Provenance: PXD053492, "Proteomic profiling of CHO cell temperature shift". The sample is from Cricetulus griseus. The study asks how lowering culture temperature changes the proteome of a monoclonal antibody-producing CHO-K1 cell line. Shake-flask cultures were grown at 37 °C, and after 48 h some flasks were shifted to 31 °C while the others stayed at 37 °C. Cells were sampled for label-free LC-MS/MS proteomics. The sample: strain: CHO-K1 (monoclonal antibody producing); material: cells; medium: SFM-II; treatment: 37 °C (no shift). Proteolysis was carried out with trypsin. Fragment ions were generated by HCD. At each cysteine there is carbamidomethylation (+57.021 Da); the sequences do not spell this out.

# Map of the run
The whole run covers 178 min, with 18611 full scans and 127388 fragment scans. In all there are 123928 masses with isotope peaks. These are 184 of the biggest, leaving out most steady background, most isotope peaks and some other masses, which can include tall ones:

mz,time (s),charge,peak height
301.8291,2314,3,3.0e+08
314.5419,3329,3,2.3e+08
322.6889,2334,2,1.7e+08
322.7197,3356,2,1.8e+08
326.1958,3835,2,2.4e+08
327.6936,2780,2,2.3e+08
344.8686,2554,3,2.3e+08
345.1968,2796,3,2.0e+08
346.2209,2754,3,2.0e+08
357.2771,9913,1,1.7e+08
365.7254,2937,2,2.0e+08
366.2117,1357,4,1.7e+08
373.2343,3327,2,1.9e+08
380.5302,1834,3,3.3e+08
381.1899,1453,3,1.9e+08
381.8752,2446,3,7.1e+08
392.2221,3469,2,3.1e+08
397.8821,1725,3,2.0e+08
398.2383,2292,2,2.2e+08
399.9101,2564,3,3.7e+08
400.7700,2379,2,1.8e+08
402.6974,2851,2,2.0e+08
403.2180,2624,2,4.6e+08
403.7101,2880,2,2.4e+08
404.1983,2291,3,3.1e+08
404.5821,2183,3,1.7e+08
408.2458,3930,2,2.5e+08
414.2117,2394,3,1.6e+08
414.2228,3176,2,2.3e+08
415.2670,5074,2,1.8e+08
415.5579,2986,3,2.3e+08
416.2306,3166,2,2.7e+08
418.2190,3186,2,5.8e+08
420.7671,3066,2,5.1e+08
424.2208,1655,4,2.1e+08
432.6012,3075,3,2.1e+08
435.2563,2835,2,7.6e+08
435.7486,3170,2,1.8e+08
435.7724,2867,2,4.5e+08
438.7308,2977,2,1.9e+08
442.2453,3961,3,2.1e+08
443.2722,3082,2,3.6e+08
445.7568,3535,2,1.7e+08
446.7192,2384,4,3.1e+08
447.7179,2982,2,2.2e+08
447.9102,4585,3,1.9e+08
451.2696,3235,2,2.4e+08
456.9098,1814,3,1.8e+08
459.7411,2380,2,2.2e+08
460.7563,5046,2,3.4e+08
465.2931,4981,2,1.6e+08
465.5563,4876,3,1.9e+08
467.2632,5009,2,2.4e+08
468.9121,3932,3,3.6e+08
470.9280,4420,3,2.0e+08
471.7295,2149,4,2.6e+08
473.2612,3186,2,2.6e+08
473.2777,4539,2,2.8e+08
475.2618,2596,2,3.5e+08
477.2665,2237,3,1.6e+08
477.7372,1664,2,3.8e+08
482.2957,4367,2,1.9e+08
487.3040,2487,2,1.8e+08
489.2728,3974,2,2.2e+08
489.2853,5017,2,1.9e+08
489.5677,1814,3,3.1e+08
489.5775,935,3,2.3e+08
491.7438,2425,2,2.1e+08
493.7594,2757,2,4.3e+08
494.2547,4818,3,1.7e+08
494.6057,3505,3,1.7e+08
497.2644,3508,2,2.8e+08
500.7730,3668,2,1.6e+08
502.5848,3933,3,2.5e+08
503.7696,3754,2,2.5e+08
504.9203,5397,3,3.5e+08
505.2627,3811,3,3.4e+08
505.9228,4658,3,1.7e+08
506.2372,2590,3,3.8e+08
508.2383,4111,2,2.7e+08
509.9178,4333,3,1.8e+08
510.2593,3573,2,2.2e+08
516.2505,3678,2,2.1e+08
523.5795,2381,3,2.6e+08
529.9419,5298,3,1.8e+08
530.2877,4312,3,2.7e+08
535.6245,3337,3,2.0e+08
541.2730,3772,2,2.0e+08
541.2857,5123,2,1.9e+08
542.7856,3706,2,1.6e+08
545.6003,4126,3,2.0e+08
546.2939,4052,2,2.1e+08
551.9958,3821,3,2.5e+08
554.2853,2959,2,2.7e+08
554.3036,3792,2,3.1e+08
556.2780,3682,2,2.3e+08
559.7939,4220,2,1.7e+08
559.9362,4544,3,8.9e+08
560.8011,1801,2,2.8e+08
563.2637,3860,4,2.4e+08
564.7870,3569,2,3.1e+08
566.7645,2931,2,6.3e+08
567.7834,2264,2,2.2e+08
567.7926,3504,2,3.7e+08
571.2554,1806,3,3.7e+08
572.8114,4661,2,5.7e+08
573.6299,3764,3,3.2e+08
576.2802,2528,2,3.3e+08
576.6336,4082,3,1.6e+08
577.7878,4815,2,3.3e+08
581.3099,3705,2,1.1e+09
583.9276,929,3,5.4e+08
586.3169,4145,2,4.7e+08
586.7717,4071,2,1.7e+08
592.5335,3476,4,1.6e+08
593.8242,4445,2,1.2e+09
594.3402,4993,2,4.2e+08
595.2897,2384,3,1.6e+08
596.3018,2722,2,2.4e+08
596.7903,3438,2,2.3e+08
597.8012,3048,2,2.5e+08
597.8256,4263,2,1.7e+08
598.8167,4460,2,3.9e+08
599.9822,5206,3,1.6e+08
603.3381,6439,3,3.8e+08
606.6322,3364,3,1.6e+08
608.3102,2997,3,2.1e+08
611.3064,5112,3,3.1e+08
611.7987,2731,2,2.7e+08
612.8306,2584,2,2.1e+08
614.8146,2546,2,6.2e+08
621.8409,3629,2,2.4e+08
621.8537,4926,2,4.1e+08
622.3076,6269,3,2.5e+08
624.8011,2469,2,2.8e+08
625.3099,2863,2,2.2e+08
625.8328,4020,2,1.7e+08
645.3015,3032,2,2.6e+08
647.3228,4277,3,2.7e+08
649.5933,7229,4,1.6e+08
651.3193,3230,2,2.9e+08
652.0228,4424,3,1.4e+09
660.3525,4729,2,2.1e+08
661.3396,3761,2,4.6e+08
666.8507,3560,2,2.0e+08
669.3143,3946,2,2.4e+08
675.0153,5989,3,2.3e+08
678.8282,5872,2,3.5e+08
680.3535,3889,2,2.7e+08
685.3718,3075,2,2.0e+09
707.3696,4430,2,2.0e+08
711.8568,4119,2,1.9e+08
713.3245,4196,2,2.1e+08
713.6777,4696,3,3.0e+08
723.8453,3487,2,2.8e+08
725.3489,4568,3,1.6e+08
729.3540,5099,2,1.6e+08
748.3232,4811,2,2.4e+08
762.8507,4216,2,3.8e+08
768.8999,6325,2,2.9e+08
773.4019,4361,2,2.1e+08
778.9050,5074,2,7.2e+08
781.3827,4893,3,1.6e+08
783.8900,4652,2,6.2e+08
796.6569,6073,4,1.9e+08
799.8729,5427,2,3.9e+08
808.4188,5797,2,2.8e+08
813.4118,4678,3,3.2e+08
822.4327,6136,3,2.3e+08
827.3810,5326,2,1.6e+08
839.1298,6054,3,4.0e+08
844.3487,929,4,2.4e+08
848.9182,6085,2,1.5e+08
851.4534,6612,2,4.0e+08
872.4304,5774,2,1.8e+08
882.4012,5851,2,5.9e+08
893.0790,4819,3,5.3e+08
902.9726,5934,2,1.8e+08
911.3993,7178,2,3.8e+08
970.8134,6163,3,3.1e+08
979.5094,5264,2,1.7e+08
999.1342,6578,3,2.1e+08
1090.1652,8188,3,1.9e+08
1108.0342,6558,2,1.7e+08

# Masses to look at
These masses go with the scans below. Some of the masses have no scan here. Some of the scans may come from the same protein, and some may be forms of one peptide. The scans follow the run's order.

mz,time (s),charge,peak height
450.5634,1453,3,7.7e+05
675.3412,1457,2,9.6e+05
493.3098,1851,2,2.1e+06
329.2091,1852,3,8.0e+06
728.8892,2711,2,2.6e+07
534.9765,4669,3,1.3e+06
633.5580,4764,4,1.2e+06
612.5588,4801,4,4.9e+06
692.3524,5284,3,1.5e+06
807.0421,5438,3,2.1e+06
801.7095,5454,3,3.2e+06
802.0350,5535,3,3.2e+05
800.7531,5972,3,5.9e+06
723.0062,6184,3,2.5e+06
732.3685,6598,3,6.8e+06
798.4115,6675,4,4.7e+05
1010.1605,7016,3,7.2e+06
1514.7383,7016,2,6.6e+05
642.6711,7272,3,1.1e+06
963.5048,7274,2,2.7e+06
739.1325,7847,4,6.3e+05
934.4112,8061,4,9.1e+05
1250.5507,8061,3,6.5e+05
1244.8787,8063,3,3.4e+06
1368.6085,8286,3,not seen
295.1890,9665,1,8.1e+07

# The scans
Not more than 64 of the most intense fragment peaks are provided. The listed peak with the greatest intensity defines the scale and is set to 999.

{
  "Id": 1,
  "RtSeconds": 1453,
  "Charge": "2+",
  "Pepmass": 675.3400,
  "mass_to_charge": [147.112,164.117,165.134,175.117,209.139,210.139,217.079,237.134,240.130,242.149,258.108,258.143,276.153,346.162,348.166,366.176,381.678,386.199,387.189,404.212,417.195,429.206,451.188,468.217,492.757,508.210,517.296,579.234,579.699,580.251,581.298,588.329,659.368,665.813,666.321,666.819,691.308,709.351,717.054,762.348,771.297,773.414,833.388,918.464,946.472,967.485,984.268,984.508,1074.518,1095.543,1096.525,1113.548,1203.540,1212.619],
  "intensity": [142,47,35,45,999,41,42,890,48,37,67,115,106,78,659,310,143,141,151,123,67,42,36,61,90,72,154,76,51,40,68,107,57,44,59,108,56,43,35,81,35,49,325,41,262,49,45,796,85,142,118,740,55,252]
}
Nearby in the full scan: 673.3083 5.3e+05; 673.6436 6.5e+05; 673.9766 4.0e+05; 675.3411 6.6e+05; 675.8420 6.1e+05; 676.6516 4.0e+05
Top candidate: HVEPNNAAIQEK
Est. probability: 0.99
Not ruled out: none found
Protein: Hydroxyacylglutathione hydrolase, mitochondrial (Hagh, A0A8C2QHV2)
Fragment matches: 147.11 y1, 276.15 y2, 404.21 y3, 517.30 y4, 588.33 y5, 659.37 y6, 773.41 y7, 984.51 y9, 492.76 y9²⁺, 1113.55 y10, 1212.62 y11, 237.13 b2, 366.18 b3, 691.31 b6, 346.16 b6²⁺, 762.35 b7, 381.68 b7²⁺, 833.39 b8, 417.20 b8²⁺, 946.47 b9, 1074.52 b10, 258.14 y2-H2O, 386.20 y3-H2O, 387.19 y3-NH3, 967.49 y9-NH3, 1095.54 y10-H2O, 1096.53 y10-NH3, 348.17 b3-H2O, 209.14 a2, 666.82 precursor-NH3²⁺, 242.15 internal-IQ, 258.11 internal-QE, 468.22 internal-PNNAA, 581.30 internal-PNNAAI

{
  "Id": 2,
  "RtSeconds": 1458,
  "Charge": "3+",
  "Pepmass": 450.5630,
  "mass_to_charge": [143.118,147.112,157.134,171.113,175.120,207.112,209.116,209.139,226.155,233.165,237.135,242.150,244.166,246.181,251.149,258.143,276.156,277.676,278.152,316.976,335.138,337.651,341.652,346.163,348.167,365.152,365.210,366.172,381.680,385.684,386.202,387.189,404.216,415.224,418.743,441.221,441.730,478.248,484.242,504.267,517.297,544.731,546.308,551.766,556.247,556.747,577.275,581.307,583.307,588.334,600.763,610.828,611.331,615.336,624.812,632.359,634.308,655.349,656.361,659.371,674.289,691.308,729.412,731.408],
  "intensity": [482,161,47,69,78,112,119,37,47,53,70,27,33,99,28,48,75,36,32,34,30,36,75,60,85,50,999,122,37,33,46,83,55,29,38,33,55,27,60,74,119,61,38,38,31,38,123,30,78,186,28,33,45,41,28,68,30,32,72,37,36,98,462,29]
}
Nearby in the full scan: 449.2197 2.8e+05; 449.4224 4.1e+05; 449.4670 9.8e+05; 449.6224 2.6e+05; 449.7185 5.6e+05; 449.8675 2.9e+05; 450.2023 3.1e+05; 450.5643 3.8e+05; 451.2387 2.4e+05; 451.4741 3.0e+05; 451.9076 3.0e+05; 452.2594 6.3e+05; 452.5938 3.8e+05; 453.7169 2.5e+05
Same neutral mass as scan 1, in a different charge state and at about the same time. The peaks in common include that scan's b6²⁺, b7²⁺, y1, y2, y3, y4, y5 and y6.
Top candidate: HVEPNNAAIQEK
Est. probability: 0.99
Not ruled out: none found
Protein: Hydroxyacylglutathione hydrolase, mitochondrial (Hagh, A0A8C2QHV2)
Fragment matches: 147.11 y1, 276.16 y2, 404.22 y3, 517.30 y4, 588.33 y5, 659.37 y6, 237.14 b2, 366.17 b3, 577.28 b5, 691.31 b6, 346.16 b6²⁺, 381.68 b7²⁺, 258.14 y2-H2O, 386.20 y3-H2O, 387.19 y3-NH3, 484.24 y9-NH3²⁺, 348.17 b3-H2O, 674.29 b6-NH3, 337.65 b6-NH3²⁺, 209.14 a2, 581.31 internal-PNNAAI

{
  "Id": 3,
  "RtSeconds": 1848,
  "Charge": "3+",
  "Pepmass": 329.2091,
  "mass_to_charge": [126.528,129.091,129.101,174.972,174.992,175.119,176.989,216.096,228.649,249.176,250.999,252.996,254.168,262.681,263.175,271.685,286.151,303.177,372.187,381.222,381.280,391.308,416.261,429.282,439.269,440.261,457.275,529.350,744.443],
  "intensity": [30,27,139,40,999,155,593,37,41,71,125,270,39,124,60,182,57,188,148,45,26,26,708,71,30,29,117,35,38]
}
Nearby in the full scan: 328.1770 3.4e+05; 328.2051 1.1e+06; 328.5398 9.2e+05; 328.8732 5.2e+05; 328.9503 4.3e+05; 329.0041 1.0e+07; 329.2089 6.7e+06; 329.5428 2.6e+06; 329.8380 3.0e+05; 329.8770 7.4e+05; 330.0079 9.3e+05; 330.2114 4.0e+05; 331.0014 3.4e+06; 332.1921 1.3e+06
Top candidate: IKNTILQR
Est. probability: 0.99
Not ruled out: none found
Protein: Trifunctional purine biosynthetic protein adenosine-3 (Gart, G3GT56)
Fragment matches: 175.12 y1, 303.18 y2, 416.26 y3, 529.35 y4, 744.44 y6, 457.28 b4, 286.15 y2-NH3, 439.27 b4-H2O, 429.28 a4

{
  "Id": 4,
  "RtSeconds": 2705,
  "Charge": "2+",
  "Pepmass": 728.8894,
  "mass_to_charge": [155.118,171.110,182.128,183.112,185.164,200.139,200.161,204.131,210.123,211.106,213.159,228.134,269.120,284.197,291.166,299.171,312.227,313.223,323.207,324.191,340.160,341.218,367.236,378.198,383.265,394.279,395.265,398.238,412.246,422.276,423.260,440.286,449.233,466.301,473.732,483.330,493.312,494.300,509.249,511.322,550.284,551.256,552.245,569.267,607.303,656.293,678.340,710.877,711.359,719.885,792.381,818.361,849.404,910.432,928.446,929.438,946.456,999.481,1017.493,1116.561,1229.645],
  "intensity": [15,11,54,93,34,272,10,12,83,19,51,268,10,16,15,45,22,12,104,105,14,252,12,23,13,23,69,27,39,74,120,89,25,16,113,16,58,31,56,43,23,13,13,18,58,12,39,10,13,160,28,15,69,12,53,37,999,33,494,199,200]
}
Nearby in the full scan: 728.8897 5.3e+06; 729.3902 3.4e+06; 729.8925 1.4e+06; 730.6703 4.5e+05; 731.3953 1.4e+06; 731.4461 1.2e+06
Top candidate: QVLVAPGNAGTASSGK
Est. probability: 0.99
Not ruled out: none found
Protein: Trifunctional purine biosynthetic protein adenosine-3 (Gart, G3GT56)
Fragment matches: 204.13 y2, 291.17 y3, 378.20 y4, 449.23 y5, 550.28 y6, 607.30 y7, 678.34 y8, 792.38 y9, 849.40 y10, 946.46 y11, 473.73 y11²⁺, 1017.49 y12, 509.25 y12²⁺, 1116.56 y13, 1229.65 y14, 228.13 b2, 341.22 b3, 440.29 b4, 511.32 b5, 928.45 y11-H2O, 929.44 y11-NH3, 999.48 y12-H2O, 210.12 b2-H2O, 211.11 b2-NH3, 323.21 b3-H2O, 324.19 b3-NH3, 422.28 b4-H2O, 423.26 b4-NH3, 493.31 b5-H2O, 494.30 b5-NH3, 200.14 a2, 313.22 a3, 483.33 a5, 719.89 precursor-H2O²⁺, 185.16 internal-VL-CO, 213.16 internal-VL, 284.20 internal-LVA, 312.23 internal-VLV, 340.16 internal-APGN, 383.27 internal-VLVA

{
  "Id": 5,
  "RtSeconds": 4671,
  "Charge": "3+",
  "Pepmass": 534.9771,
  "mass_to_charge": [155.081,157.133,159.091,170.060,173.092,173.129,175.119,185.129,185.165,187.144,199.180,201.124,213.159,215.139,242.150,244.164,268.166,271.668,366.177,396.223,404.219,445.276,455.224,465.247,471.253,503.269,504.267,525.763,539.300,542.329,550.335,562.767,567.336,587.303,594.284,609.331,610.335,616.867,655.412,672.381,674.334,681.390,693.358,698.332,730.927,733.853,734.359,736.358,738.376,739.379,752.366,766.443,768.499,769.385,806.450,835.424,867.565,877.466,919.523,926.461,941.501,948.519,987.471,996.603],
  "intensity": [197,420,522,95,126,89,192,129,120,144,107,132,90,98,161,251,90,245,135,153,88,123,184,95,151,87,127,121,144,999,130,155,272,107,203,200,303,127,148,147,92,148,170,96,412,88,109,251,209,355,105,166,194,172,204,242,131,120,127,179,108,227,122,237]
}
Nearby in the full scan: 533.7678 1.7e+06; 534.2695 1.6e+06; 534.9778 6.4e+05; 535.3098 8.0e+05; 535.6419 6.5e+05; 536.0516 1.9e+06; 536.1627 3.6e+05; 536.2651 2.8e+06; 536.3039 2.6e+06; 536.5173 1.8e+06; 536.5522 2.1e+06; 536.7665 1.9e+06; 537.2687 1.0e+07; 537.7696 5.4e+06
Top candidate: AAVEVHEVLLPGLQK
Est. probability: 0.99
Not ruled out: none found
Protein: Fumarate hydratase, mitochondrial (Fh, G3H6M5)
Fragment matches: 445.28 y4, 542.33 y5, 271.67 y5²⁺, 655.41 y6, 768.50 y7, 867.57 y8, 996.60 y9, 567.34 y10²⁺, 616.87 y11²⁺, 681.39 y12²⁺, 730.93 y13²⁺, 766.44 y14²⁺, 242.15 b3, 736.36 b7, 835.42 b8, 948.52 b9, 672.38 y12-H2O²⁺, 268.17 internal-LPG, 366.18 internal-EVH, 396.22 internal-PGLQ, 465.25 internal-VEVH

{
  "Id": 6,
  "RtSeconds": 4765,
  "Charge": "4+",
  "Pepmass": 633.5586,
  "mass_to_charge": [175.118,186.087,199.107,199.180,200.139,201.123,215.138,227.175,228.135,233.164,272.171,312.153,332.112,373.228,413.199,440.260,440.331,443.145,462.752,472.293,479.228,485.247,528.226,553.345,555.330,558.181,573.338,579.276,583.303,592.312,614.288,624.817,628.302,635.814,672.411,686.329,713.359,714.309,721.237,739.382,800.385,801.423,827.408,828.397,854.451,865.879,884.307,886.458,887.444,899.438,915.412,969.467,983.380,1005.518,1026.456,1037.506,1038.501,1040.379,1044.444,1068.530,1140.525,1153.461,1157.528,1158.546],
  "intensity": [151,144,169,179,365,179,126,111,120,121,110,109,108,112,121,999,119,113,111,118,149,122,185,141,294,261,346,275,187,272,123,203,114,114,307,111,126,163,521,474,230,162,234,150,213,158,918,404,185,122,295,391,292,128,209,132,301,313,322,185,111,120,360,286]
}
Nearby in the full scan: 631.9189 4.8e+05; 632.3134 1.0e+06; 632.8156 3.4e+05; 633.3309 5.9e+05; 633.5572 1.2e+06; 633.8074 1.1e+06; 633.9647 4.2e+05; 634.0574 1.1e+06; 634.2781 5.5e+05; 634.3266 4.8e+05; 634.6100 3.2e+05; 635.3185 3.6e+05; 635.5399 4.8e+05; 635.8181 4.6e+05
Top candidate: KMLVTVEEDDTILEDSVENHSK
Est. probability: 0.99
Not ruled out: none found
Protein: N-acetylneuraminate-9-phosphate synthase (Nans, A0A8C2N8U5)
Fragment matches: 485.25 y4, 614.29 y5, 713.36 y6, 800.39 y7, 915.41 y8, 1044.44 y9, 1157.53 y10, 579.28 y10²⁺, 635.81 y11²⁺, 686.33 y12²⁺, 865.88 y15²⁺, 373.23 b3, 472.29 b4, 573.34 b5, 672.41 b6, 1026.46 y9-H2O, 1140.53 y10-NH3, 228.14 b4-NH3²⁺, 555.33 b5-H2O

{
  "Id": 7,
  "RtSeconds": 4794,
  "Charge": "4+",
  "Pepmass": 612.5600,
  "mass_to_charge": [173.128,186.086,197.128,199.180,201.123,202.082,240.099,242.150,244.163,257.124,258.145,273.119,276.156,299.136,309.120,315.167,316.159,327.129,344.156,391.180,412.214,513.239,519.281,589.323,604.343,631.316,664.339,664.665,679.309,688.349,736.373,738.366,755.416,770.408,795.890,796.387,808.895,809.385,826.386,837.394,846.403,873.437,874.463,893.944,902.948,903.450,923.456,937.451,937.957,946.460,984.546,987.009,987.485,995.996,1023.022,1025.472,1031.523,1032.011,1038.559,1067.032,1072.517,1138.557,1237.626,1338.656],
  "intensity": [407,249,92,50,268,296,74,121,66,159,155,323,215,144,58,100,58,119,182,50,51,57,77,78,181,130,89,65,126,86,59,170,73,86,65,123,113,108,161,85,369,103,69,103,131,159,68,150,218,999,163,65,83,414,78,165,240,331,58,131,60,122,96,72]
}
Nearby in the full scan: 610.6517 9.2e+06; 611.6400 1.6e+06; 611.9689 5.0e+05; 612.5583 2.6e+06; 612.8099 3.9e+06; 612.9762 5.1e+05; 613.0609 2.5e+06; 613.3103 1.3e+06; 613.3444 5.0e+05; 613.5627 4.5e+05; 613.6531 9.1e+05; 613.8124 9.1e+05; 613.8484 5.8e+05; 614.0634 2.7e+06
Top candidate: ISNAAVSITDHTVLAQFCKDEK
Est. probability: 0.99
Not ruled out: none found
Protein: Trifunctional purine biosynthetic protein adenosine-3 (Gart, G3GT56)
Fragment matches: 276.16 y2, 391.18 y3, 519.28 y4, 679.31 y5, 826.39 y6, 1025.47 y8, 513.24 y8²⁺, 1138.56 y9, 1237.63 y10, 1338.66 y11, 738.37 y12²⁺, 795.89 y13²⁺, 846.40 y14²⁺, 902.95 y15²⁺, 946.46 y16²⁺, 631.32 y16³⁺, 996.00 y17²⁺, 664.34 y17³⁺, 1031.52 y18²⁺, 1067.03 y19²⁺, 201.12 b2, 315.17 b3, 258.15 y2-H2O, 837.39 y14-H2O²⁺, 893.94 y15-H2O²⁺, 937.45 y16-H2O²⁺, 937.96 y16-NH3²⁺, 987.01 y17-H2O²⁺, 987.49 y17-NH3²⁺, 1023.02 y18-NH3²⁺, 173.13 a2, 186.09 internal-NA, 202.08 internal-SN, 242.15 internal-AAV, 257.12 internal-NAA, 273.12 internal-SNA, 344.16 internal-SNAA, 796.39 y13²⁺ isotope, 903.45 y15²⁺ isotope

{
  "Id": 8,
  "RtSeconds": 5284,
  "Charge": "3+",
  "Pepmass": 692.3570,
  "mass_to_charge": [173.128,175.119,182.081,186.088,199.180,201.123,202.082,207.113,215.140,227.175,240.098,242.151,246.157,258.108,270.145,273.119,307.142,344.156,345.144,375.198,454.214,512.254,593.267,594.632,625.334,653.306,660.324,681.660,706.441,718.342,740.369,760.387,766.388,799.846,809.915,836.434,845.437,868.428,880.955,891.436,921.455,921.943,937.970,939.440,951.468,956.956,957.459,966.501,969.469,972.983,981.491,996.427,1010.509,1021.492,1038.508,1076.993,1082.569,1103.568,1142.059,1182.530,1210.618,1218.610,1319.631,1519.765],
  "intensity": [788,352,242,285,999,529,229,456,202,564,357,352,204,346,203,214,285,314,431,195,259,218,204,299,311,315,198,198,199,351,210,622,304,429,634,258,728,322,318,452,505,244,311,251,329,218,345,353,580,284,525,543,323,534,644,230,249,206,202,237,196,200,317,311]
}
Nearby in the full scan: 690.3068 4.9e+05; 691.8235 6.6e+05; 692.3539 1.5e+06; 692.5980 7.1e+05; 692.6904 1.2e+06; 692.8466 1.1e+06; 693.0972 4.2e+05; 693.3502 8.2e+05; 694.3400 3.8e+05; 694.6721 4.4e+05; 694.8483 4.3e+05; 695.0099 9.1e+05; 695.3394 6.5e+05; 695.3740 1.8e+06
Compared with scan 7, this peptide measures about 372.16 Da lighter. Recurring here: that scan's b2. Shifted by that mass: scan 7's y5 to 307.14 (y2 here), y6 to 454.21 (y3 here), y8 to 653.31 (y5 here), y9 to 766.39 (y6 here), y11 to 966.50 (y8 here).
Top candidate: ISNAAVSITDHTVLAQFCK
Est. probability: 0.99
Not ruled out: none found
Protein: Trifunctional purine biosynthetic protein adenosine-3 (Gart, G3GT56)
Fragment matches: 307.14 y2, 454.21 y3, 653.31 y5, 766.39 y6, 966.50 y8, 1103.57 y9, 1218.61 y10, 1319.63 y11, 660.32 y11²⁺, 1519.77 y13, 760.39 y13²⁺, 809.92 y14²⁺, 845.44 y15²⁺, 880.96 y16²⁺, 937.97 y17²⁺, 981.49 y18²⁺, 201.12 b2, 1210.62 b12, 836.43 y15-H2O²⁺, 972.98 y18-NH3²⁺, 625.33 b7-H2O, 173.13 a2, 242.15 internal-AAV, 273.12 internal-SNA, 344.16 internal-SNAA
Looks chimeric with: LLEQLQEMGQEKEQLTQDLHEAR, charge 4, m/z 692.35; its peaks: 175.12 y1, 227.18 b2, 246.16 y2, 375.20 y3, 512.25 y4, 740.37 y6, 868.43 y7, 969.47 y8

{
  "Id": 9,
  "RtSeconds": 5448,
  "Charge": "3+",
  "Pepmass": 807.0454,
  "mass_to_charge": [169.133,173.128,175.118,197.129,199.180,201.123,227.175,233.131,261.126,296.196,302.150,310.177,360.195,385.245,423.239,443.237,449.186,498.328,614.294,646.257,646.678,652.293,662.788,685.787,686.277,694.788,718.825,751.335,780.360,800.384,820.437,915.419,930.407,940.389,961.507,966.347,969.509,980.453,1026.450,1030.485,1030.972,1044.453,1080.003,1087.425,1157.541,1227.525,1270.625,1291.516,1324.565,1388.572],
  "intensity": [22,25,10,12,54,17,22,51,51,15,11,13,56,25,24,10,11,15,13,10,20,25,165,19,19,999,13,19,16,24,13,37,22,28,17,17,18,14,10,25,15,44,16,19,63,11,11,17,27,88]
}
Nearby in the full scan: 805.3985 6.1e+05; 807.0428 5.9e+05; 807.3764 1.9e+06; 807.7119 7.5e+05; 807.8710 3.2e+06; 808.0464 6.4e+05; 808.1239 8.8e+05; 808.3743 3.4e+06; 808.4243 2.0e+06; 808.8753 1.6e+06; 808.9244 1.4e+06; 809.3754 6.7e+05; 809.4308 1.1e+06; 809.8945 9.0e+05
Against scan 6, the neutral mass is about 112.09 Da lighter. Recurring here: scan 6's y5, y7, y8, y9 and y10. Shifted by that mass: scan 6's b4 to 360.20 (b3 here).
Top candidate: M[+15.9949]LVTVEEDDTILEDSVENHSK
Est. probability: 0.90
Not ruled out: none found
Protein: N-acetylneuraminate-9-phosphate synthase (Nans, A0A8C2N8U5)
Fragment matches: 614.29 y5, 800.38 y7, 915.42 y8, 1044.45 y9, 1157.54 y10, 1270.63 y11, 930.41 y16²⁺, 1080.00 y19²⁺, 261.13 b2, 360.20 b3, 1026.45 y9-H2O, 197.13 b2-CH4SO, 296.20 b3-CH4SO, 443.24 b4-H2O, 233.13 a2
Looks chimeric with: IIPGFM[+15.9949]CQGGDFTR, charge 2, m/z 807.87; its peaks: 175.12 y1, 227.18 b2, 780.36 y7, 940.39 y8, 1087.43 y9, 1291.52 y11, 1388.57 y12

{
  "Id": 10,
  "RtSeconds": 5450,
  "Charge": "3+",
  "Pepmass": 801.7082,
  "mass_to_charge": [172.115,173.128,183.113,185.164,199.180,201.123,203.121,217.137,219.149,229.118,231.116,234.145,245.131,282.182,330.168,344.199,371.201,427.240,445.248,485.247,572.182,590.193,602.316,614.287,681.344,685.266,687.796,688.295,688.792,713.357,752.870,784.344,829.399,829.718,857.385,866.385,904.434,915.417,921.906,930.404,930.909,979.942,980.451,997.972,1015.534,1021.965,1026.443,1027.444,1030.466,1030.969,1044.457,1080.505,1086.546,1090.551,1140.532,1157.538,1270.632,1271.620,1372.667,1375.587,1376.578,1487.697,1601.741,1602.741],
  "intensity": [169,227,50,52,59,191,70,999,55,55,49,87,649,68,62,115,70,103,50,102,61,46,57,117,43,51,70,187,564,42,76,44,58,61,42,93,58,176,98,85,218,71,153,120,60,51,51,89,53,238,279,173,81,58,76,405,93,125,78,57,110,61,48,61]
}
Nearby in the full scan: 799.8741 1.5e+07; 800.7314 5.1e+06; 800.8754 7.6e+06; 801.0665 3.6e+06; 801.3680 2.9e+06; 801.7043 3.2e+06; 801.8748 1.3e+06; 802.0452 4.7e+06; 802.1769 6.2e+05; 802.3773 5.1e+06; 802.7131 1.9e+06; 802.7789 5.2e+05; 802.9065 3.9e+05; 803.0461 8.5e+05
Compared with scan 9, this peptide measures about 16.01 Da lighter. The peaks in common include scan 9's y5, y8, y9, y10, y11 and y16²⁺.
Top candidate: MLVTVEEDDTILEDSVENHSK
Est. probability: 0.99
Not ruled out: none found
Protein: N-acetylneuraminate-9-phosphate synthase (Nans, A0A8C2N8U5)
Fragment matches: 234.15 y2, 371.20 y3, 485.25 y4, 614.29 y5, 713.36 y6, 915.42 y8, 1044.46 y9, 1157.54 y10, 1270.63 y11, 1601.74 y14, 930.40 y16²⁺, 979.94 y17²⁺, 1030.47 y18²⁺, 245.13 b2, 344.20 b3, 445.25 b4, 1026.44 y9-H2O, 857.39 y15-NH3²⁺, 921.91 y16-NH3²⁺, 1021.97 y18-NH3²⁺, 427.24 b4-H2O, 217.14 a2, 173.13 internal-VT-CO, 183.11 internal-VT-H2O, 201.12 internal-VT, 229.12 internal-VE, 330.17 internal-TVE, 980.45 y17²⁺ isotope, 1602.74 y14 isotope

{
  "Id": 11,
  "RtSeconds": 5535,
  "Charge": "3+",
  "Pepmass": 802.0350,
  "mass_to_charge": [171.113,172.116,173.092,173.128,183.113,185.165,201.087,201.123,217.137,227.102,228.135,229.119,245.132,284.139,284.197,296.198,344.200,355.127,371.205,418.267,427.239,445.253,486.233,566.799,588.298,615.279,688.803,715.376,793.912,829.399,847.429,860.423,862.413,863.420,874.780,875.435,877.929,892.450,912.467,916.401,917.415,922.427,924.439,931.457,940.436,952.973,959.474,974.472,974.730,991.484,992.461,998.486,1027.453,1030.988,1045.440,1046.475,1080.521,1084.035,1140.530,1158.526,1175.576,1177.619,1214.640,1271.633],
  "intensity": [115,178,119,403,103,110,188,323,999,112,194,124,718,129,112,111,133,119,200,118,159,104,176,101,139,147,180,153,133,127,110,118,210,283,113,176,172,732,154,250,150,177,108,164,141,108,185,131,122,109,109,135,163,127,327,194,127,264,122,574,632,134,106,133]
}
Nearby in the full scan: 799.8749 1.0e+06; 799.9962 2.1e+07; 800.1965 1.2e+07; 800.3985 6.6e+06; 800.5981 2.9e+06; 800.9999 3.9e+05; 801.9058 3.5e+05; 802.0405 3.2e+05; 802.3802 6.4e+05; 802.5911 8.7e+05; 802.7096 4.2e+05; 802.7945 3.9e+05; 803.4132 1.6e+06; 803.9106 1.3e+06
Against scan 10, this peptide measures about 0.98 Da heavier. Shared peaks include that scan's b2, b3, b4 and y3. Shifted by that mass: scan 10's y4 to 486.23, y5 to 615.28, y8 to 916.40, y9 to 1045.44, y10 to 1158.53.
Top candidate: MLVTVEEDDTILEDSVEN[+0.9840]HSK
Est. probability: 0.90
Not ruled out: none found
Protein: N-acetylneuraminate-9-phosphate synthase (Nans, A0A8C2N8U5)
Fragment matches: 371.21 y3, 486.23 y4, 615.28 y5, 916.40 y8, 1045.44 y9, 1158.53 y10, 1271.63 y11, 245.13 b2, 344.20 b3, 445.25 b4, 917.42 b8, 1140.53 y10-H2O, 427.24 b4-H2O, 217.14 a2

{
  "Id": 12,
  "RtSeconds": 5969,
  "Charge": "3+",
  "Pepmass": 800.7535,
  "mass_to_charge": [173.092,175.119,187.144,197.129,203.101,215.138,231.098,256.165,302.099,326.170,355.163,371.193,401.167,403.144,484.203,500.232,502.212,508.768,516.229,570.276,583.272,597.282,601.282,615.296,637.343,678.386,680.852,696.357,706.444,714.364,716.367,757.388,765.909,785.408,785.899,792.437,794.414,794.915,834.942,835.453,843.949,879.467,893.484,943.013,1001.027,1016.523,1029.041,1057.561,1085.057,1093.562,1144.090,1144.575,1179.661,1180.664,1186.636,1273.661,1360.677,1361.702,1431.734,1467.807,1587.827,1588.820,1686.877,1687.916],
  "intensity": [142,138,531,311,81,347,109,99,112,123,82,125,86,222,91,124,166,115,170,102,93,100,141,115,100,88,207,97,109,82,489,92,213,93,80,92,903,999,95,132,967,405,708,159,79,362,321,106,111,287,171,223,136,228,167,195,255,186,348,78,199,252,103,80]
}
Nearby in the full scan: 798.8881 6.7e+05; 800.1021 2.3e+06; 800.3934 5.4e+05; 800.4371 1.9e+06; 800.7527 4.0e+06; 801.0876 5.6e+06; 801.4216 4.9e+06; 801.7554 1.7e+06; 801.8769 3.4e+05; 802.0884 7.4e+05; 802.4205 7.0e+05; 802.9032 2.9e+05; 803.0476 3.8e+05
Top candidate: ITEGDVVVGVASSGLHSNGFSLVR
Est. probability: 0.99
Not ruled out: none found
Protein: Trifunctional purine biosynthetic protein adenosine-3 (Gart, G3GT56)
Fragment matches: 175.12 y1, 678.39 y6, 792.44 y7, 879.47 y8, 1016.52 y9, 508.77 y9²⁺, 1186.64 y11, 1273.66 y12, 637.34 y12²⁺, 1360.68 y13, 680.85 y13²⁺, 1431.73 y14, 716.37 y14²⁺, 765.91 y15²⁺, 1587.83 y16, 794.41 y16²⁺, 1686.88 y17, 843.95 y17²⁺, 893.48 y18²⁺, 943.01 y19²⁺, 1029.04 y21²⁺, 1093.56 y22²⁺, 1144.09 y23²⁺, 215.14 b2, 516.23 b5, 615.30 b6, 714.36 b7, 757.39 y15-NH3²⁺, 785.41 y16-H2O²⁺, 785.90 y16-NH3²⁺, 834.94 y17-H2O²⁺, 1085.06 y22-NH3²⁺, 197.13 b2-H2O, 326.17 b3-H2O, 597.28 b6-H2O, 696.36 b7-H2O, 187.14 a2, 203.10 internal-TE-CO, 231.10 internal-TE, 256.17 internal-VVG, 302.10 internal-EGD, 371.19 internal-GDVV, 401.17 internal-EGDV, 403.14 internal-TEGD, 794.92 y16²⁺ isotope, 1588.82 y16 isotope

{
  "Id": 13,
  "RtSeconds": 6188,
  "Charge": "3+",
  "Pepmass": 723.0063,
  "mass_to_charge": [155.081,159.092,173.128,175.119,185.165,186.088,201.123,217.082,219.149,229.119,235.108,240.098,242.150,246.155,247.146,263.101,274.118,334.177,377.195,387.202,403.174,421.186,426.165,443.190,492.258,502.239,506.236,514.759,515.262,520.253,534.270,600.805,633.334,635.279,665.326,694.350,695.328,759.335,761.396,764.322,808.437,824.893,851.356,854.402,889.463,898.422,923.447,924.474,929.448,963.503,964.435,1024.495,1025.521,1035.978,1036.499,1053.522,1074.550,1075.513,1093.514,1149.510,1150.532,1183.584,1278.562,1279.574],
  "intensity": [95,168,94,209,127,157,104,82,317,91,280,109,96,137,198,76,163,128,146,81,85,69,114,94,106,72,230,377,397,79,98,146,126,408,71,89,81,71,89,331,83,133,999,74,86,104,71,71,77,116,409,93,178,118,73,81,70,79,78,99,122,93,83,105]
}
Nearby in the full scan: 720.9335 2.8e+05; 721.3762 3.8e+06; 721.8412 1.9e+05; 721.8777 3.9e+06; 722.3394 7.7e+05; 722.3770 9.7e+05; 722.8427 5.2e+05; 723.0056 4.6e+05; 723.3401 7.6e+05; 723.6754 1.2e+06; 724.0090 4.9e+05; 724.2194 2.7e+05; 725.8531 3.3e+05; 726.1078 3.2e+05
Top candidate: VFSWLQQEGQLSEEEMAR
Est. probability: 0.99
Not ruled out: none found
Protein: Trifunctional purine biosynthetic protein adenosine-3 (Gart, G3GT56)
Fragment matches: 175.12 y1, 246.16 y2, 377.20 y3, 506.24 y4, 635.28 y5, 764.32 y6, 851.36 y7, 964.44 y8, 1149.51 y10, 1278.56 y11, 247.15 b2, 334.18 b3, 520.25 b4, 633.33 b5, 761.40 b6, 889.46 b7, 1075.51 b9, 759.34 y13-NH3²⁺, 502.24 b4-H2O, 219.15 a2, 492.26 a4, 173.13 internal-LS-CO, 186.09 internal-GQ, 201.12 internal-LS, 217.08 internal-SE, 235.11 internal-FS, 242.15 internal-LQ, 274.12 internal-SW, 387.20 internal-SWL, 403.17 internal-FSW-H2O, 421.19 internal-FSW, 443.19 internal-QQEG, 515.26 internal-SWLQ, 534.27 internal-FSWL, 159.09 imm W, 1279.57 y11 isotope

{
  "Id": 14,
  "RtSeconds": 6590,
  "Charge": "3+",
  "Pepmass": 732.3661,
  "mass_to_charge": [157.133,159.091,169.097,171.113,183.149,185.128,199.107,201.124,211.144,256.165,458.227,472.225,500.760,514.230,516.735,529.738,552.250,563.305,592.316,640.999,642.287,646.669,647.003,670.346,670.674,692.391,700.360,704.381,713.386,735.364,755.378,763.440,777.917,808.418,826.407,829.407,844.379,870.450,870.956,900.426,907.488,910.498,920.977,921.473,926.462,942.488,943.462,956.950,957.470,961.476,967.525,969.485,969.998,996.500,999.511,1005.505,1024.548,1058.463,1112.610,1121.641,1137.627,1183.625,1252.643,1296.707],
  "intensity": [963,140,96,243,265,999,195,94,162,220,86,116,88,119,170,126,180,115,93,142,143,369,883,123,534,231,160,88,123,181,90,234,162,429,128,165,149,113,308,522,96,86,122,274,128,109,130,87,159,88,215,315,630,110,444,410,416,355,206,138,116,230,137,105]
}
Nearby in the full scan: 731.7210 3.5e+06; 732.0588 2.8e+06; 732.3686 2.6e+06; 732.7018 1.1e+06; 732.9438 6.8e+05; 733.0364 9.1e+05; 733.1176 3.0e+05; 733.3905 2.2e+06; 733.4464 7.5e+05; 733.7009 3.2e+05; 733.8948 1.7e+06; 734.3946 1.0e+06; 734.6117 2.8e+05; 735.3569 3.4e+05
Top candidate: ATSRPGCNVDLGGFAGLFDLK
Est. probability: 0.90
Not ruled out: none found
Protein: Trifunctional purine biosynthetic protein adenosine-3 (Gart, G3GT56)
Fragment matches: 692.39 y6, 763.44 y7, 910.50 y8, 967.53 y9, 1024.55 y10, 1137.63 y11, 1252.64 y12, 844.38 b8, 472.23 b9²⁺, 1058.46 b10, 529.74 b10²⁺
Looks chimeric with: ALAPTWEQLALGLEHSETVK, charge 3, m/z 731.72; its peaks: 185.13 b2, 256.17 b3, 563.31 y5, 700.36 y6, 829.41 y7, 942.49 y8, 999.51 y9, 1183.63 y11

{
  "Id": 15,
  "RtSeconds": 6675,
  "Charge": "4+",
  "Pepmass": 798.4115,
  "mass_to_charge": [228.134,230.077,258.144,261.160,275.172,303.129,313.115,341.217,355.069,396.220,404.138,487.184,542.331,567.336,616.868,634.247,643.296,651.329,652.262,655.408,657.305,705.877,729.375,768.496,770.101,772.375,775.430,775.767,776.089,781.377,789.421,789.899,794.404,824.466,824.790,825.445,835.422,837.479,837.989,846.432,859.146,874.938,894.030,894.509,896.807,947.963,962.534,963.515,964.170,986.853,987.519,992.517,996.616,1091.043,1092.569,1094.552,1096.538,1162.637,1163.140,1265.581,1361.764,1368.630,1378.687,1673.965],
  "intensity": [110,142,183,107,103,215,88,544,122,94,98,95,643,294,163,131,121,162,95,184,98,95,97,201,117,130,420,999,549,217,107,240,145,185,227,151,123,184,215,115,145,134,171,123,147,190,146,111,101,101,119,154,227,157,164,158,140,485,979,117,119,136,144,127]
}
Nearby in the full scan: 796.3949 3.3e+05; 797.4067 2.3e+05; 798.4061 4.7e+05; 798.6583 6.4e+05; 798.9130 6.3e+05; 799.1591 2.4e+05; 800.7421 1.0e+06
Relative to scan 5, this peptide measures about 1587.71 Da heavier. The peaks in common include scan 5's y5, y6, y7, y9, y10²⁺ and y11²⁺.
Top candidate: SQSSNDTFPTAMHIAAAVEVHEVLLPGLQK
Est. probability: 0.90
Not ruled out: none found
Protein: Fumarate hydratase, mitochondrial (Fh, G3H6M5)
Fragment matches: 275.17 y2, 542.33 y5, 655.41 y6, 768.50 y7, 996.62 y9, 567.34 y10²⁺, 616.87 y11²⁺, 1361.76 y12, 1673.97 y16, 837.48 y16²⁺, 894.03 y17²⁺, 1162.64 y22²⁺, 775.43 y22³⁺, 824.47 y23³⁺, 963.52 y27³⁺, 992.52 y28³⁺, 303.13 b3, 258.14 y2-NH3, 487.18 b5-NH3, 396.22 internal-PGLQ, 404.14 internal-SSND, 651.33 internal-PTAMHI, 775.77 y22³⁺ isotope, 1163.14 y22²⁺ isotope

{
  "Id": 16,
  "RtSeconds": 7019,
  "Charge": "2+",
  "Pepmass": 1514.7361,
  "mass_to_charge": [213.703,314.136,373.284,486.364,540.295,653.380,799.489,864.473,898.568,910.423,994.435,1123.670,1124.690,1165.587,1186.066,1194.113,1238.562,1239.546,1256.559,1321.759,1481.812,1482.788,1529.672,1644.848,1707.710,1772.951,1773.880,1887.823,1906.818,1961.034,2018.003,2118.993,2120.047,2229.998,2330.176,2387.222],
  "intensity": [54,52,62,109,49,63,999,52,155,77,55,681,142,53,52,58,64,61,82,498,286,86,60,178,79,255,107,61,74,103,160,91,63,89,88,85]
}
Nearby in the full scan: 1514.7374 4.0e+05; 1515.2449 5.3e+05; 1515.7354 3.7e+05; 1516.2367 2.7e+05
Top candidate: LLDGDQGPNTGGMGAYCPTPQVPTDLLLK
Est. probability: 0.90
Not ruled out: none found
Protein: Trifunctional purine biosynthetic protein adenosine-3 (Gart, G3GT56)
Fragment matches: 373.28 y3, 486.36 y4, 799.49 y7, 898.57 y8, 1123.67 y10, 1321.76 y12, 1481.81 y13, 1644.85 y14, 1772.95 y16, 2018.00 y19, 2330.18 y22, 1165.59 y22²⁺, 1194.11 y23²⁺, 910.42 b9, 1256.56 b13, 1707.71 b17, 2230.00 b22, 994.44 b10-NH3, 1238.56 b13-H2O, 1239.55 b13-NH3, 1529.67 b16-H2O, 1887.82 b19-H2O, 314.14 internal-PTD

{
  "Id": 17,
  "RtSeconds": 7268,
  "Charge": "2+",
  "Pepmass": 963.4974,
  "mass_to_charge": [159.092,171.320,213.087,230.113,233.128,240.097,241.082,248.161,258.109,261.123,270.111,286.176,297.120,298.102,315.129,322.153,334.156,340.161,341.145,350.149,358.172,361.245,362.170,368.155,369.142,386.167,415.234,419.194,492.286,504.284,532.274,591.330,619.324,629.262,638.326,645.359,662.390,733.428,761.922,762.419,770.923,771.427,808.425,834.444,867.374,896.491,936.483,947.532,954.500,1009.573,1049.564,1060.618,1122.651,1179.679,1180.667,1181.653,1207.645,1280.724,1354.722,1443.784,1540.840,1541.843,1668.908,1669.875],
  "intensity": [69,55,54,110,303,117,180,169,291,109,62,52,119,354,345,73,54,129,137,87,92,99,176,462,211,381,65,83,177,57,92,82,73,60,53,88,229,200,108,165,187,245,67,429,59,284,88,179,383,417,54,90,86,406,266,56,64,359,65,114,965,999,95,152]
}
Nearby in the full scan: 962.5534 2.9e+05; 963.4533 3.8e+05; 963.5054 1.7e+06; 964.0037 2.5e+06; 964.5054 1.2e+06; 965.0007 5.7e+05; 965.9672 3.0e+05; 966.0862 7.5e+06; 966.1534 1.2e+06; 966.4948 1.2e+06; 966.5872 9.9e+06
Top candidate: QEGAPYTGILYAGIMLTK
Est. probability: 0.90
Not ruled out: none found
Protein: Trifunctional purine biosynthetic protein adenosine-3 (Gart, G3GT56)
Fragment matches: 248.16 y2, 361.25 y3, 492.29 y4, 662.39 y6, 733.43 y7, 896.49 y8, 1009.57 y9, 1122.65 y10, 1179.68 y11, 1280.72 y12, 1443.78 y13, 1540.84 y14, 770.92 y14²⁺, 1668.91 y16, 258.11 b2, 315.13 b3, 386.17 b4, 645.36 y6-NH3, 761.92 y14-H2O²⁺, 762.42 y14-NH3²⁺, 240.10 b2-H2O, 241.08 b2-NH3, 297.12 b3-H2O, 298.10 b3-NH3, 368.16 b4-H2O, 369.14 b4-NH3, 629.26 b6-NH3, 230.11 a2, 358.17 a4, 954.50 precursor-H2O²⁺, 233.13 internal-PY-CO, 261.12 internal-PY, 362.17 internal-PYT, 415.23 internal-GIML, 419.19 internal-PYTG, 532.27 internal-PYTGI, 771.43 y14²⁺ isotope, 1541.84 y14 isotope
Looks chimeric with: LAMQEFM[+15.9949]ILPVGASTFR, charge 2, m/z 963.99; its peaks: 638.33 y6, 834.44 y8, 867.37 b7, 947.53 y9, 1060.62 y10, 1207.65 y11, 1354.72 y12

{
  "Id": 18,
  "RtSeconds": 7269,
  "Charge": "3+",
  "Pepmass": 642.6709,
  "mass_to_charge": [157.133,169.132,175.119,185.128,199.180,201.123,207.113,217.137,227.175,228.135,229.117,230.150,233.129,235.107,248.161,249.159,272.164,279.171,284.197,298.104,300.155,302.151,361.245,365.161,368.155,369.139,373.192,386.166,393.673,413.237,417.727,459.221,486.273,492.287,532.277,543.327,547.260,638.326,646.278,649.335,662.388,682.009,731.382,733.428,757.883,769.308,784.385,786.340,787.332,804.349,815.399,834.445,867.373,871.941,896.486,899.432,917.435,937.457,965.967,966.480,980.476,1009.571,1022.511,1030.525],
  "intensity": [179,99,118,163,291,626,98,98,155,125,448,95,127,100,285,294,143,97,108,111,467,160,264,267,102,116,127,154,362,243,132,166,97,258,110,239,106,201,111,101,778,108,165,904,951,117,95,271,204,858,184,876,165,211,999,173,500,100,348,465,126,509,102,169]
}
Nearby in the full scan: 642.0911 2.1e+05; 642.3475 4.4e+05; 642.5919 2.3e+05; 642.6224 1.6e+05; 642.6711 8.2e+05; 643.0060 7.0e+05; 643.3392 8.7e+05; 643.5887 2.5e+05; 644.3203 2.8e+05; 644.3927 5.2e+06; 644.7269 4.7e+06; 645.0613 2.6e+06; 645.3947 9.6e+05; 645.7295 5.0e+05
The same neutral mass as scan 17, at another charge and at about the same time. Shared peaks include scan 17's b4, y2, y3, y4, y6, y7, y8 and y9.
Top candidate: QEGAPYTGILYAGIMLTK
Est. probability: 0.99
Not ruled out: none found
Protein: Trifunctional purine biosynthetic protein adenosine-3 (Gart, G3GT56)
Fragment matches: 248.16 y2, 361.25 y3, 492.29 y4, 662.39 y6, 733.43 y7, 896.49 y8, 1009.57 y9, 386.17 b4, 646.28 b6, 804.35 b8, 917.44 b9, 1030.53 b10, 230.15 y2-H2O, 298.10 b3-NH3, 368.16 b4-H2O, 369.14 b4-NH3, 786.34 b8-H2O, 787.33 b8-NH3, 899.43 b9-H2O, 199.18 internal-IL-CO, 207.11 internal-YA-CO, 227.18 internal-IL, 235.11 internal-YA, 284.20 internal-GIL, 302.15 internal-GIM, 373.19 internal-AGIM, 532.28 internal-PYTGI
Looks chimeric with: DLAILLGMLDPAEKDDKGMPVTAR, charge 4, m/z 643.09; its peaks: 175.12 y1, 229.12 b2, 300.16 b3, 413.24 b4, 543.33 y5, 731.38 y7

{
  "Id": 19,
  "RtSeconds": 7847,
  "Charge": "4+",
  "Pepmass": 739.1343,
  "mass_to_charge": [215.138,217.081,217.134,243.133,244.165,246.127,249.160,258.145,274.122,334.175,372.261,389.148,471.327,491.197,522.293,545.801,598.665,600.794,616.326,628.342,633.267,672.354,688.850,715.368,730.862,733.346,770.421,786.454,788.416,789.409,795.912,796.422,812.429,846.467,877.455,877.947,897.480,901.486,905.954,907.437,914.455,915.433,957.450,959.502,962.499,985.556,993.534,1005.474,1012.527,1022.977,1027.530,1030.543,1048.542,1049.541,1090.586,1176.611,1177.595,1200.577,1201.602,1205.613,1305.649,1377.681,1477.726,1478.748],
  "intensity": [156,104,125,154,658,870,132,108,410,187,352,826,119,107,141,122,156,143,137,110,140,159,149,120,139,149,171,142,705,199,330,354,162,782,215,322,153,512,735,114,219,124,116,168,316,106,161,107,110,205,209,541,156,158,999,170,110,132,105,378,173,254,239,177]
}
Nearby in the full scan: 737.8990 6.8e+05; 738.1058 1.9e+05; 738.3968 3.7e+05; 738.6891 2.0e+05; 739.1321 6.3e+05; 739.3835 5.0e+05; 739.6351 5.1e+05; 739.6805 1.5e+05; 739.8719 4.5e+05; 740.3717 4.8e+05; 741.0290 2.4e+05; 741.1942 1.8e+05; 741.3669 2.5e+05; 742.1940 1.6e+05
Top candidate: GSTLKETAIELGYLTAEQFDEWVKPK
Est. probability: 0.99
Not ruled out: none found
Protein: Fumarate hydratase, mitochondrial (Fh, G3H6M5)
Fragment matches: 244.17 y2, 372.26 y3, 471.33 y4, 786.45 y6, 1048.54 y8, 1176.61 y9, 1305.65 y10, 688.85 y11²⁺, 1477.73 y12, 795.91 y13²⁺, 877.46 y14²⁺, 905.95 y15²⁺, 962.50 y16²⁺, 616.33 b6, 788.42 b8, 901.49 b9, 1030.54 b10, 730.86 y12-NH3²⁺, 1012.53 b10-H2O, 334.18 internal-LGY, 1049.54 y8 isotope

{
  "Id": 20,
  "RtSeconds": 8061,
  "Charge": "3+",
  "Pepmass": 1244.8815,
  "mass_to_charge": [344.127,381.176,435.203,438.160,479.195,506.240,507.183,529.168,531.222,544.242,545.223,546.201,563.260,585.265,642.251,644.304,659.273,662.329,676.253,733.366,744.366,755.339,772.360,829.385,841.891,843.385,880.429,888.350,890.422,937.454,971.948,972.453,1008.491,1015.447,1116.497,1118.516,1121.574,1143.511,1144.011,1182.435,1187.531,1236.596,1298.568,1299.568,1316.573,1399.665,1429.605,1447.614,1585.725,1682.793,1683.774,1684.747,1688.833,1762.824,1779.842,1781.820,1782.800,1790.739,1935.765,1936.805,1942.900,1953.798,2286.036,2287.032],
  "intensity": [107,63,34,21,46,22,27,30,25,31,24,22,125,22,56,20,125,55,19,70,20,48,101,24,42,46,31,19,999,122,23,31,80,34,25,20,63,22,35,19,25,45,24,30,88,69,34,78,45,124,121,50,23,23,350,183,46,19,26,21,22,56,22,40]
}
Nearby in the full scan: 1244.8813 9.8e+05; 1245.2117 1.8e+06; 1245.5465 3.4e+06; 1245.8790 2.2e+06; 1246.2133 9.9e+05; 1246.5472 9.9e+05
Top candidate: QADCALLGGETAEMPDMYPPGEYDLAGFAVGAMER
Est. probability: 0.99
Not ruled out: none found
Protein: Trifunctional purine biosynthetic protein adenosine-3 (Gart, G3GT56)
Fragment matches: 435.20 y3, 506.24 y4, 563.26 y5, 662.33 y6, 733.37 y7, 880.43 y8, 937.45 y9, 1008.49 y10, 1121.57 y11, 1236.60 y12, 1399.67 y13, 1585.73 y15, 1682.79 y16, 841.89 y16²⁺, 1779.84 y17, 890.42 y17²⁺, 1942.90 y18, 971.95 y18²⁺, 2286.04 y21, 1143.51 y21²⁺, 546.20 b5, 659.27 b6, 772.36 b7, 829.39 b8, 1015.45 b10, 1116.50 b11, 1187.53 b12, 1316.57 b13, 1447.61 b14, 1790.74 b17, 1953.80 b18, 1762.82 y17-NH3, 529.17 b5-NH3, 642.25 b6-NH3, 755.34 b7-NH3, 1298.57 b13-H2O, 1429.61 b14-H2O, 1935.77 b18-H2O, 744.37 a7, 344.13 internal-MPD, 381.18 internal-PPGE, 544.24 internal-PPGEY, 972.45 y18²⁺ isotope, 1144.01 y21²⁺ isotope, 1299.57 b13-H2O isotope, 2287.03 y21 isotope

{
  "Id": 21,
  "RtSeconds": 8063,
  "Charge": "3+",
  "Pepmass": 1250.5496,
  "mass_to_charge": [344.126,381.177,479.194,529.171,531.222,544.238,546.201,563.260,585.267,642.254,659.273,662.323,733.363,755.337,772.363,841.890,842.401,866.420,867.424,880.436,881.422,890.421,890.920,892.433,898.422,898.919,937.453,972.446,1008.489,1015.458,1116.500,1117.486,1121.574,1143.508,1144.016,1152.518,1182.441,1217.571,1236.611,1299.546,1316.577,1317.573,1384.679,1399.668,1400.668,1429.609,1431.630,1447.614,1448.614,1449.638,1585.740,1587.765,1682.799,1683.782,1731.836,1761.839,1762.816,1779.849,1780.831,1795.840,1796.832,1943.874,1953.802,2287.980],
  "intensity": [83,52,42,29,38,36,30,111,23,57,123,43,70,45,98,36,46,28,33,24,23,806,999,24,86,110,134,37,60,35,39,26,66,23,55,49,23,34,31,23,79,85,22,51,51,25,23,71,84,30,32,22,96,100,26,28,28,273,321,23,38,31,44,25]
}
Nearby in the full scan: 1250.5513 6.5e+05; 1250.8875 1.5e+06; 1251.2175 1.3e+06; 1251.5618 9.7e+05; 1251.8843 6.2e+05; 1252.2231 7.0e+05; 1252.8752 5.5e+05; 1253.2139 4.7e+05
Top candidate: QADCALLGGETAEMPDM[+15.9949]YPPGEYDLAGFAVGAMER picked at isotope +1
Est. probability: 0.85
Not ruled out: QADCALLGGETAEM[+15.9949]PDMYPPGEYDLAGFAVGAMER picked at isotope +1 (0.10)
Protein: Trifunctional purine biosynthetic protein adenosine-3 (Gart, G3GT56)
Fragment matches, assuming the first: 563.26 y5, 662.32 y6, 733.36 y7, 880.44 y8, 937.45 y9, 1008.49 y10, 1121.57 y11, 1236.61 y12, 1399.67 y13, 1585.74 y15, 1682.80 y16, 841.89 y16²⁺, 1779.85 y17, 890.42 y17²⁺, 546.20 b5, 659.27 b6, 772.36 b7, 1015.46 b10, 1116.50 b11, 1316.58 b13, 1447.61 b14, 1761.84 y17-H2O, 1762.82 y17-NH3, 881.42 y17-H2O²⁺, 529.17 b5-NH3, 642.25 b6-NH3, 755.34 b7-NH3, 1299.55 b13-NH3, 1429.61 b14-H2O, 344.13 internal-MPD, 381.18 internal-PPGE, 544.24 internal-PPGEY, 890.92 y17²⁺ isotope, 1317.57 b13 isotope, 1400.67 y13 isotope, 1448.61 b14 isotope

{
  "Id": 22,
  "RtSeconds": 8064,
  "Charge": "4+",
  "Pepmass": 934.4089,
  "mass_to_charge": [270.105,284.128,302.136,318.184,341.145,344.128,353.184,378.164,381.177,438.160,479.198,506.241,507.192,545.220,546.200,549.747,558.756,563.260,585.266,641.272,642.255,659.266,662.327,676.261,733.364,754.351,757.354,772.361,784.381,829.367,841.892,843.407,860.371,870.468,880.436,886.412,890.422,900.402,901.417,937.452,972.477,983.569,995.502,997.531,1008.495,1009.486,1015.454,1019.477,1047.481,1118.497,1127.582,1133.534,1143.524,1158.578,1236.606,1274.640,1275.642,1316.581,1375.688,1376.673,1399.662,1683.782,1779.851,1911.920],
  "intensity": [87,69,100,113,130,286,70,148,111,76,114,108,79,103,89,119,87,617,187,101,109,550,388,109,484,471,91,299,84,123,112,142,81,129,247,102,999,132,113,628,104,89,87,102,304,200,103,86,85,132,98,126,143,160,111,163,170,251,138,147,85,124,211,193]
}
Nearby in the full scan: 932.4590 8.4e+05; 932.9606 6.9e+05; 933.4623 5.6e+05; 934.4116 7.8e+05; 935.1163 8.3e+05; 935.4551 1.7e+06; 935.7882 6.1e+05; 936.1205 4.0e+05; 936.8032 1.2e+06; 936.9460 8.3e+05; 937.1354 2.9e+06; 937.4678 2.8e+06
Top candidate: QADCALLGGETAEMPDMYPPGEYDLAGFAVGAMER picked at isotope +2
Est. probability: 0.99
Not ruled out: none found
Protein: Trifunctional purine biosynthetic protein adenosine-3 (Gart, G3GT56)
Fragment matches: 506.24 y4, 563.26 y5, 662.33 y6, 733.36 y7, 880.44 y8, 937.45 y9, 1008.50 y10, 1236.61 y12, 1399.66 y13, 841.89 y16²⁺, 1779.85 y17, 890.42 y17²⁺, 1143.52 y21²⁺, 546.20 b5, 772.36 b7, 886.41 b9, 1015.45 b10, 1316.58 b13, 641.27 b6-H2O, 642.26 b6-NH3, 754.35 b7-H2O, 302.14 internal-ETA, 318.18 internal-FAV, 344.13 internal-MPD, 381.18 internal-PPGE, 507.19 internal-PDMY, 659.27 internal-PPGEYD

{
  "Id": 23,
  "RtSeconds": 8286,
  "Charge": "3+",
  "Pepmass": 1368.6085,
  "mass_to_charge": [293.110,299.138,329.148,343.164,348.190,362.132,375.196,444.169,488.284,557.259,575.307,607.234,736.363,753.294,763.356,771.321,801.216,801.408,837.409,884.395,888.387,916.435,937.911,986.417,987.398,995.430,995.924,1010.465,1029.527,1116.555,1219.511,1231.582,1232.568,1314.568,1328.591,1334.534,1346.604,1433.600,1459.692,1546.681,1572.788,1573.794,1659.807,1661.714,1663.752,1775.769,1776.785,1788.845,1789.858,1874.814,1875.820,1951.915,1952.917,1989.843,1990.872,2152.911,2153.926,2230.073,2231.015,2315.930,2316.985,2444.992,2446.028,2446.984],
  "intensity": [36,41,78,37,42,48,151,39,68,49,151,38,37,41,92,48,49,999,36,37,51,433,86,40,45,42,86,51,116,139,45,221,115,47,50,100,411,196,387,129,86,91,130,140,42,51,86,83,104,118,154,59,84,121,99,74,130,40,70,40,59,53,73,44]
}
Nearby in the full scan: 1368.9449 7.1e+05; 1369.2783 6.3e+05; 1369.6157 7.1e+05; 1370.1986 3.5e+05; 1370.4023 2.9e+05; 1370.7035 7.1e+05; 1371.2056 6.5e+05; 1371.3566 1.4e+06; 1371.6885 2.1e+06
Top candidate: AYLMFHPDDEDVLDNVDYYESLLDDSIDPESIEAR
Est. probability: 0.99
Not ruled out: none found
Protein: procollagen-proline 3-dioxygenase (P3h2, A0A8C2MV81)
Fragment matches: 375.20 y3, 488.28 y4, 575.31 y5, 801.41 y7, 916.44 y8, 1029.53 y9, 1116.56 y10, 1231.58 y11, 1346.60 y12, 1459.69 y13, 1572.79 y14, 1659.81 y15, 1788.85 y16, 1951.92 y17, 348.19 b3, 763.36 b6, 1219.51 b10, 1334.53 b11, 1433.60 b12, 1546.68 b13, 1661.71 b14, 1775.77 b15, 888.39 b15²⁺, 1874.81 b16, 937.91 b16²⁺, 1989.84 b17, 995.43 b17²⁺, 2152.91 b18, 2444.99 b20, 1328.59 y12-H2O, 986.42 b17-H2O²⁺, 1314.57 b22-NH3²⁺, 293.11 internal-YE, 329.15 internal-DNV, 444.17 internal-DNVD, 995.92 b17²⁺ isotope, 1573.79 y14 isotope, 1776.79 b15 isotope, 1789.86 y16 isotope, 1875.82 b16 isotope, 1952.92 y17 isotope, 2153.93 b18 isotope

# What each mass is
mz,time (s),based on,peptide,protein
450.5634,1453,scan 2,HVEPNNAAIQEK,Hagh
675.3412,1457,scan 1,HVEPNNAAIQEK,Hagh
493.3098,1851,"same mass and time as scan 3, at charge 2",IKNTILQR,Gart
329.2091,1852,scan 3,IKNTILQR,Gart
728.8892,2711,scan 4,QVLVAPGNAGTASSGK,Gart
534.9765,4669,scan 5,AAVEVHEVLLPGLQK,"Fumarate hydratase, mitochondrial (G3H6M5)"
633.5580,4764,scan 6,KMLVTVEEDDTILEDSVENHSK,Nans
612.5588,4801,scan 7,ISNAAVSITDHTVLAQFCKDEK,Gart
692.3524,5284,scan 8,ISNAAVSITDHTVLAQFCK,Gart
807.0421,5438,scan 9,M[+15.9949]LVTVEEDDTILEDSVENHSK,Nans
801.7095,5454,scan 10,MLVTVEEDDTILEDSVENHSK,Nans
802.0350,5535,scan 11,MLVTVEEDDTILEDSVEN[+0.9840]HSK,Nans
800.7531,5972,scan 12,ITEGDVVVGVASSGLHSNGFSLVR,Gart
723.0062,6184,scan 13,VFSWLQQEGQLSEEEMAR,Gart
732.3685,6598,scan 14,ATSRPGCNVDLGGFAGLFDLK,Gart
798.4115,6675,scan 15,SQSSNDTFPTAMHIAAAVEVHEVLLPGLQK,"Fumarate hydratase, mitochondrial (G3H6M5)"
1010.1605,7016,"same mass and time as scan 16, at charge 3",LLDGDQGPNTGGMGAYCPTPQVPTDLLLK,Gart
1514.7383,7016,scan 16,LLDGDQGPNTGGMGAYCPTPQVPTDLLLK,Gart
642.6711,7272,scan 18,QEGAPYTGILYAGIMLTK,Gart
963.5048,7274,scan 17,QEGAPYTGILYAGIMLTK,Gart
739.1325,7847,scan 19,GSTLKETAIELGYLTAEQFDEWVKPK,"Fumarate hydratase, mitochondrial (G3H6M5)"
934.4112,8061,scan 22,QADCALLGGETAEMPDMYPPGEYDLAGFAVGAMER picked at isotope +2,Gart
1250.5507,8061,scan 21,QADCALLGGETAEMPDM[+15.9949]YPPGEYDLAGFAVGAMER picked at isotope +1 (site uncertain),Gart
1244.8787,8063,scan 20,QADCALLGGETAEMPDMYPPGEYDLAGFAVGAMER,Gart
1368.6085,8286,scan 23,AYLMFHPDDEDVLDNVDYYESLLDDSIDPESIEAR,P3h2
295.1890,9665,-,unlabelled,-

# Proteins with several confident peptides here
- Scans 3, 4, 7, 8, 12, 13, 14, 16, 17, 18, 20, 21 and 22: 10 peptides of Trifunctional purine biosynthetic protein adenosine-3 (Gart, G3GT56). These scans cover residues 29-66, 221-257, 264-281, 460-480, 561-595, 605-628 and 712-729 of its 1010 residues.
- Scans 5, 15 and 19: 3 peptides of Fumarate hydratase, mitochondrial (Fh, G3H6M5). These scans cover residues 181-210 and 476-501 of its 507 residues.
- Scans 6, 9, 10 and 11: 2 peptides of N-acetylneuraminate-9-phosphate synthase (Nans, A0A8C2N8U5). These scans cover residues 334-355 of its 359 residues.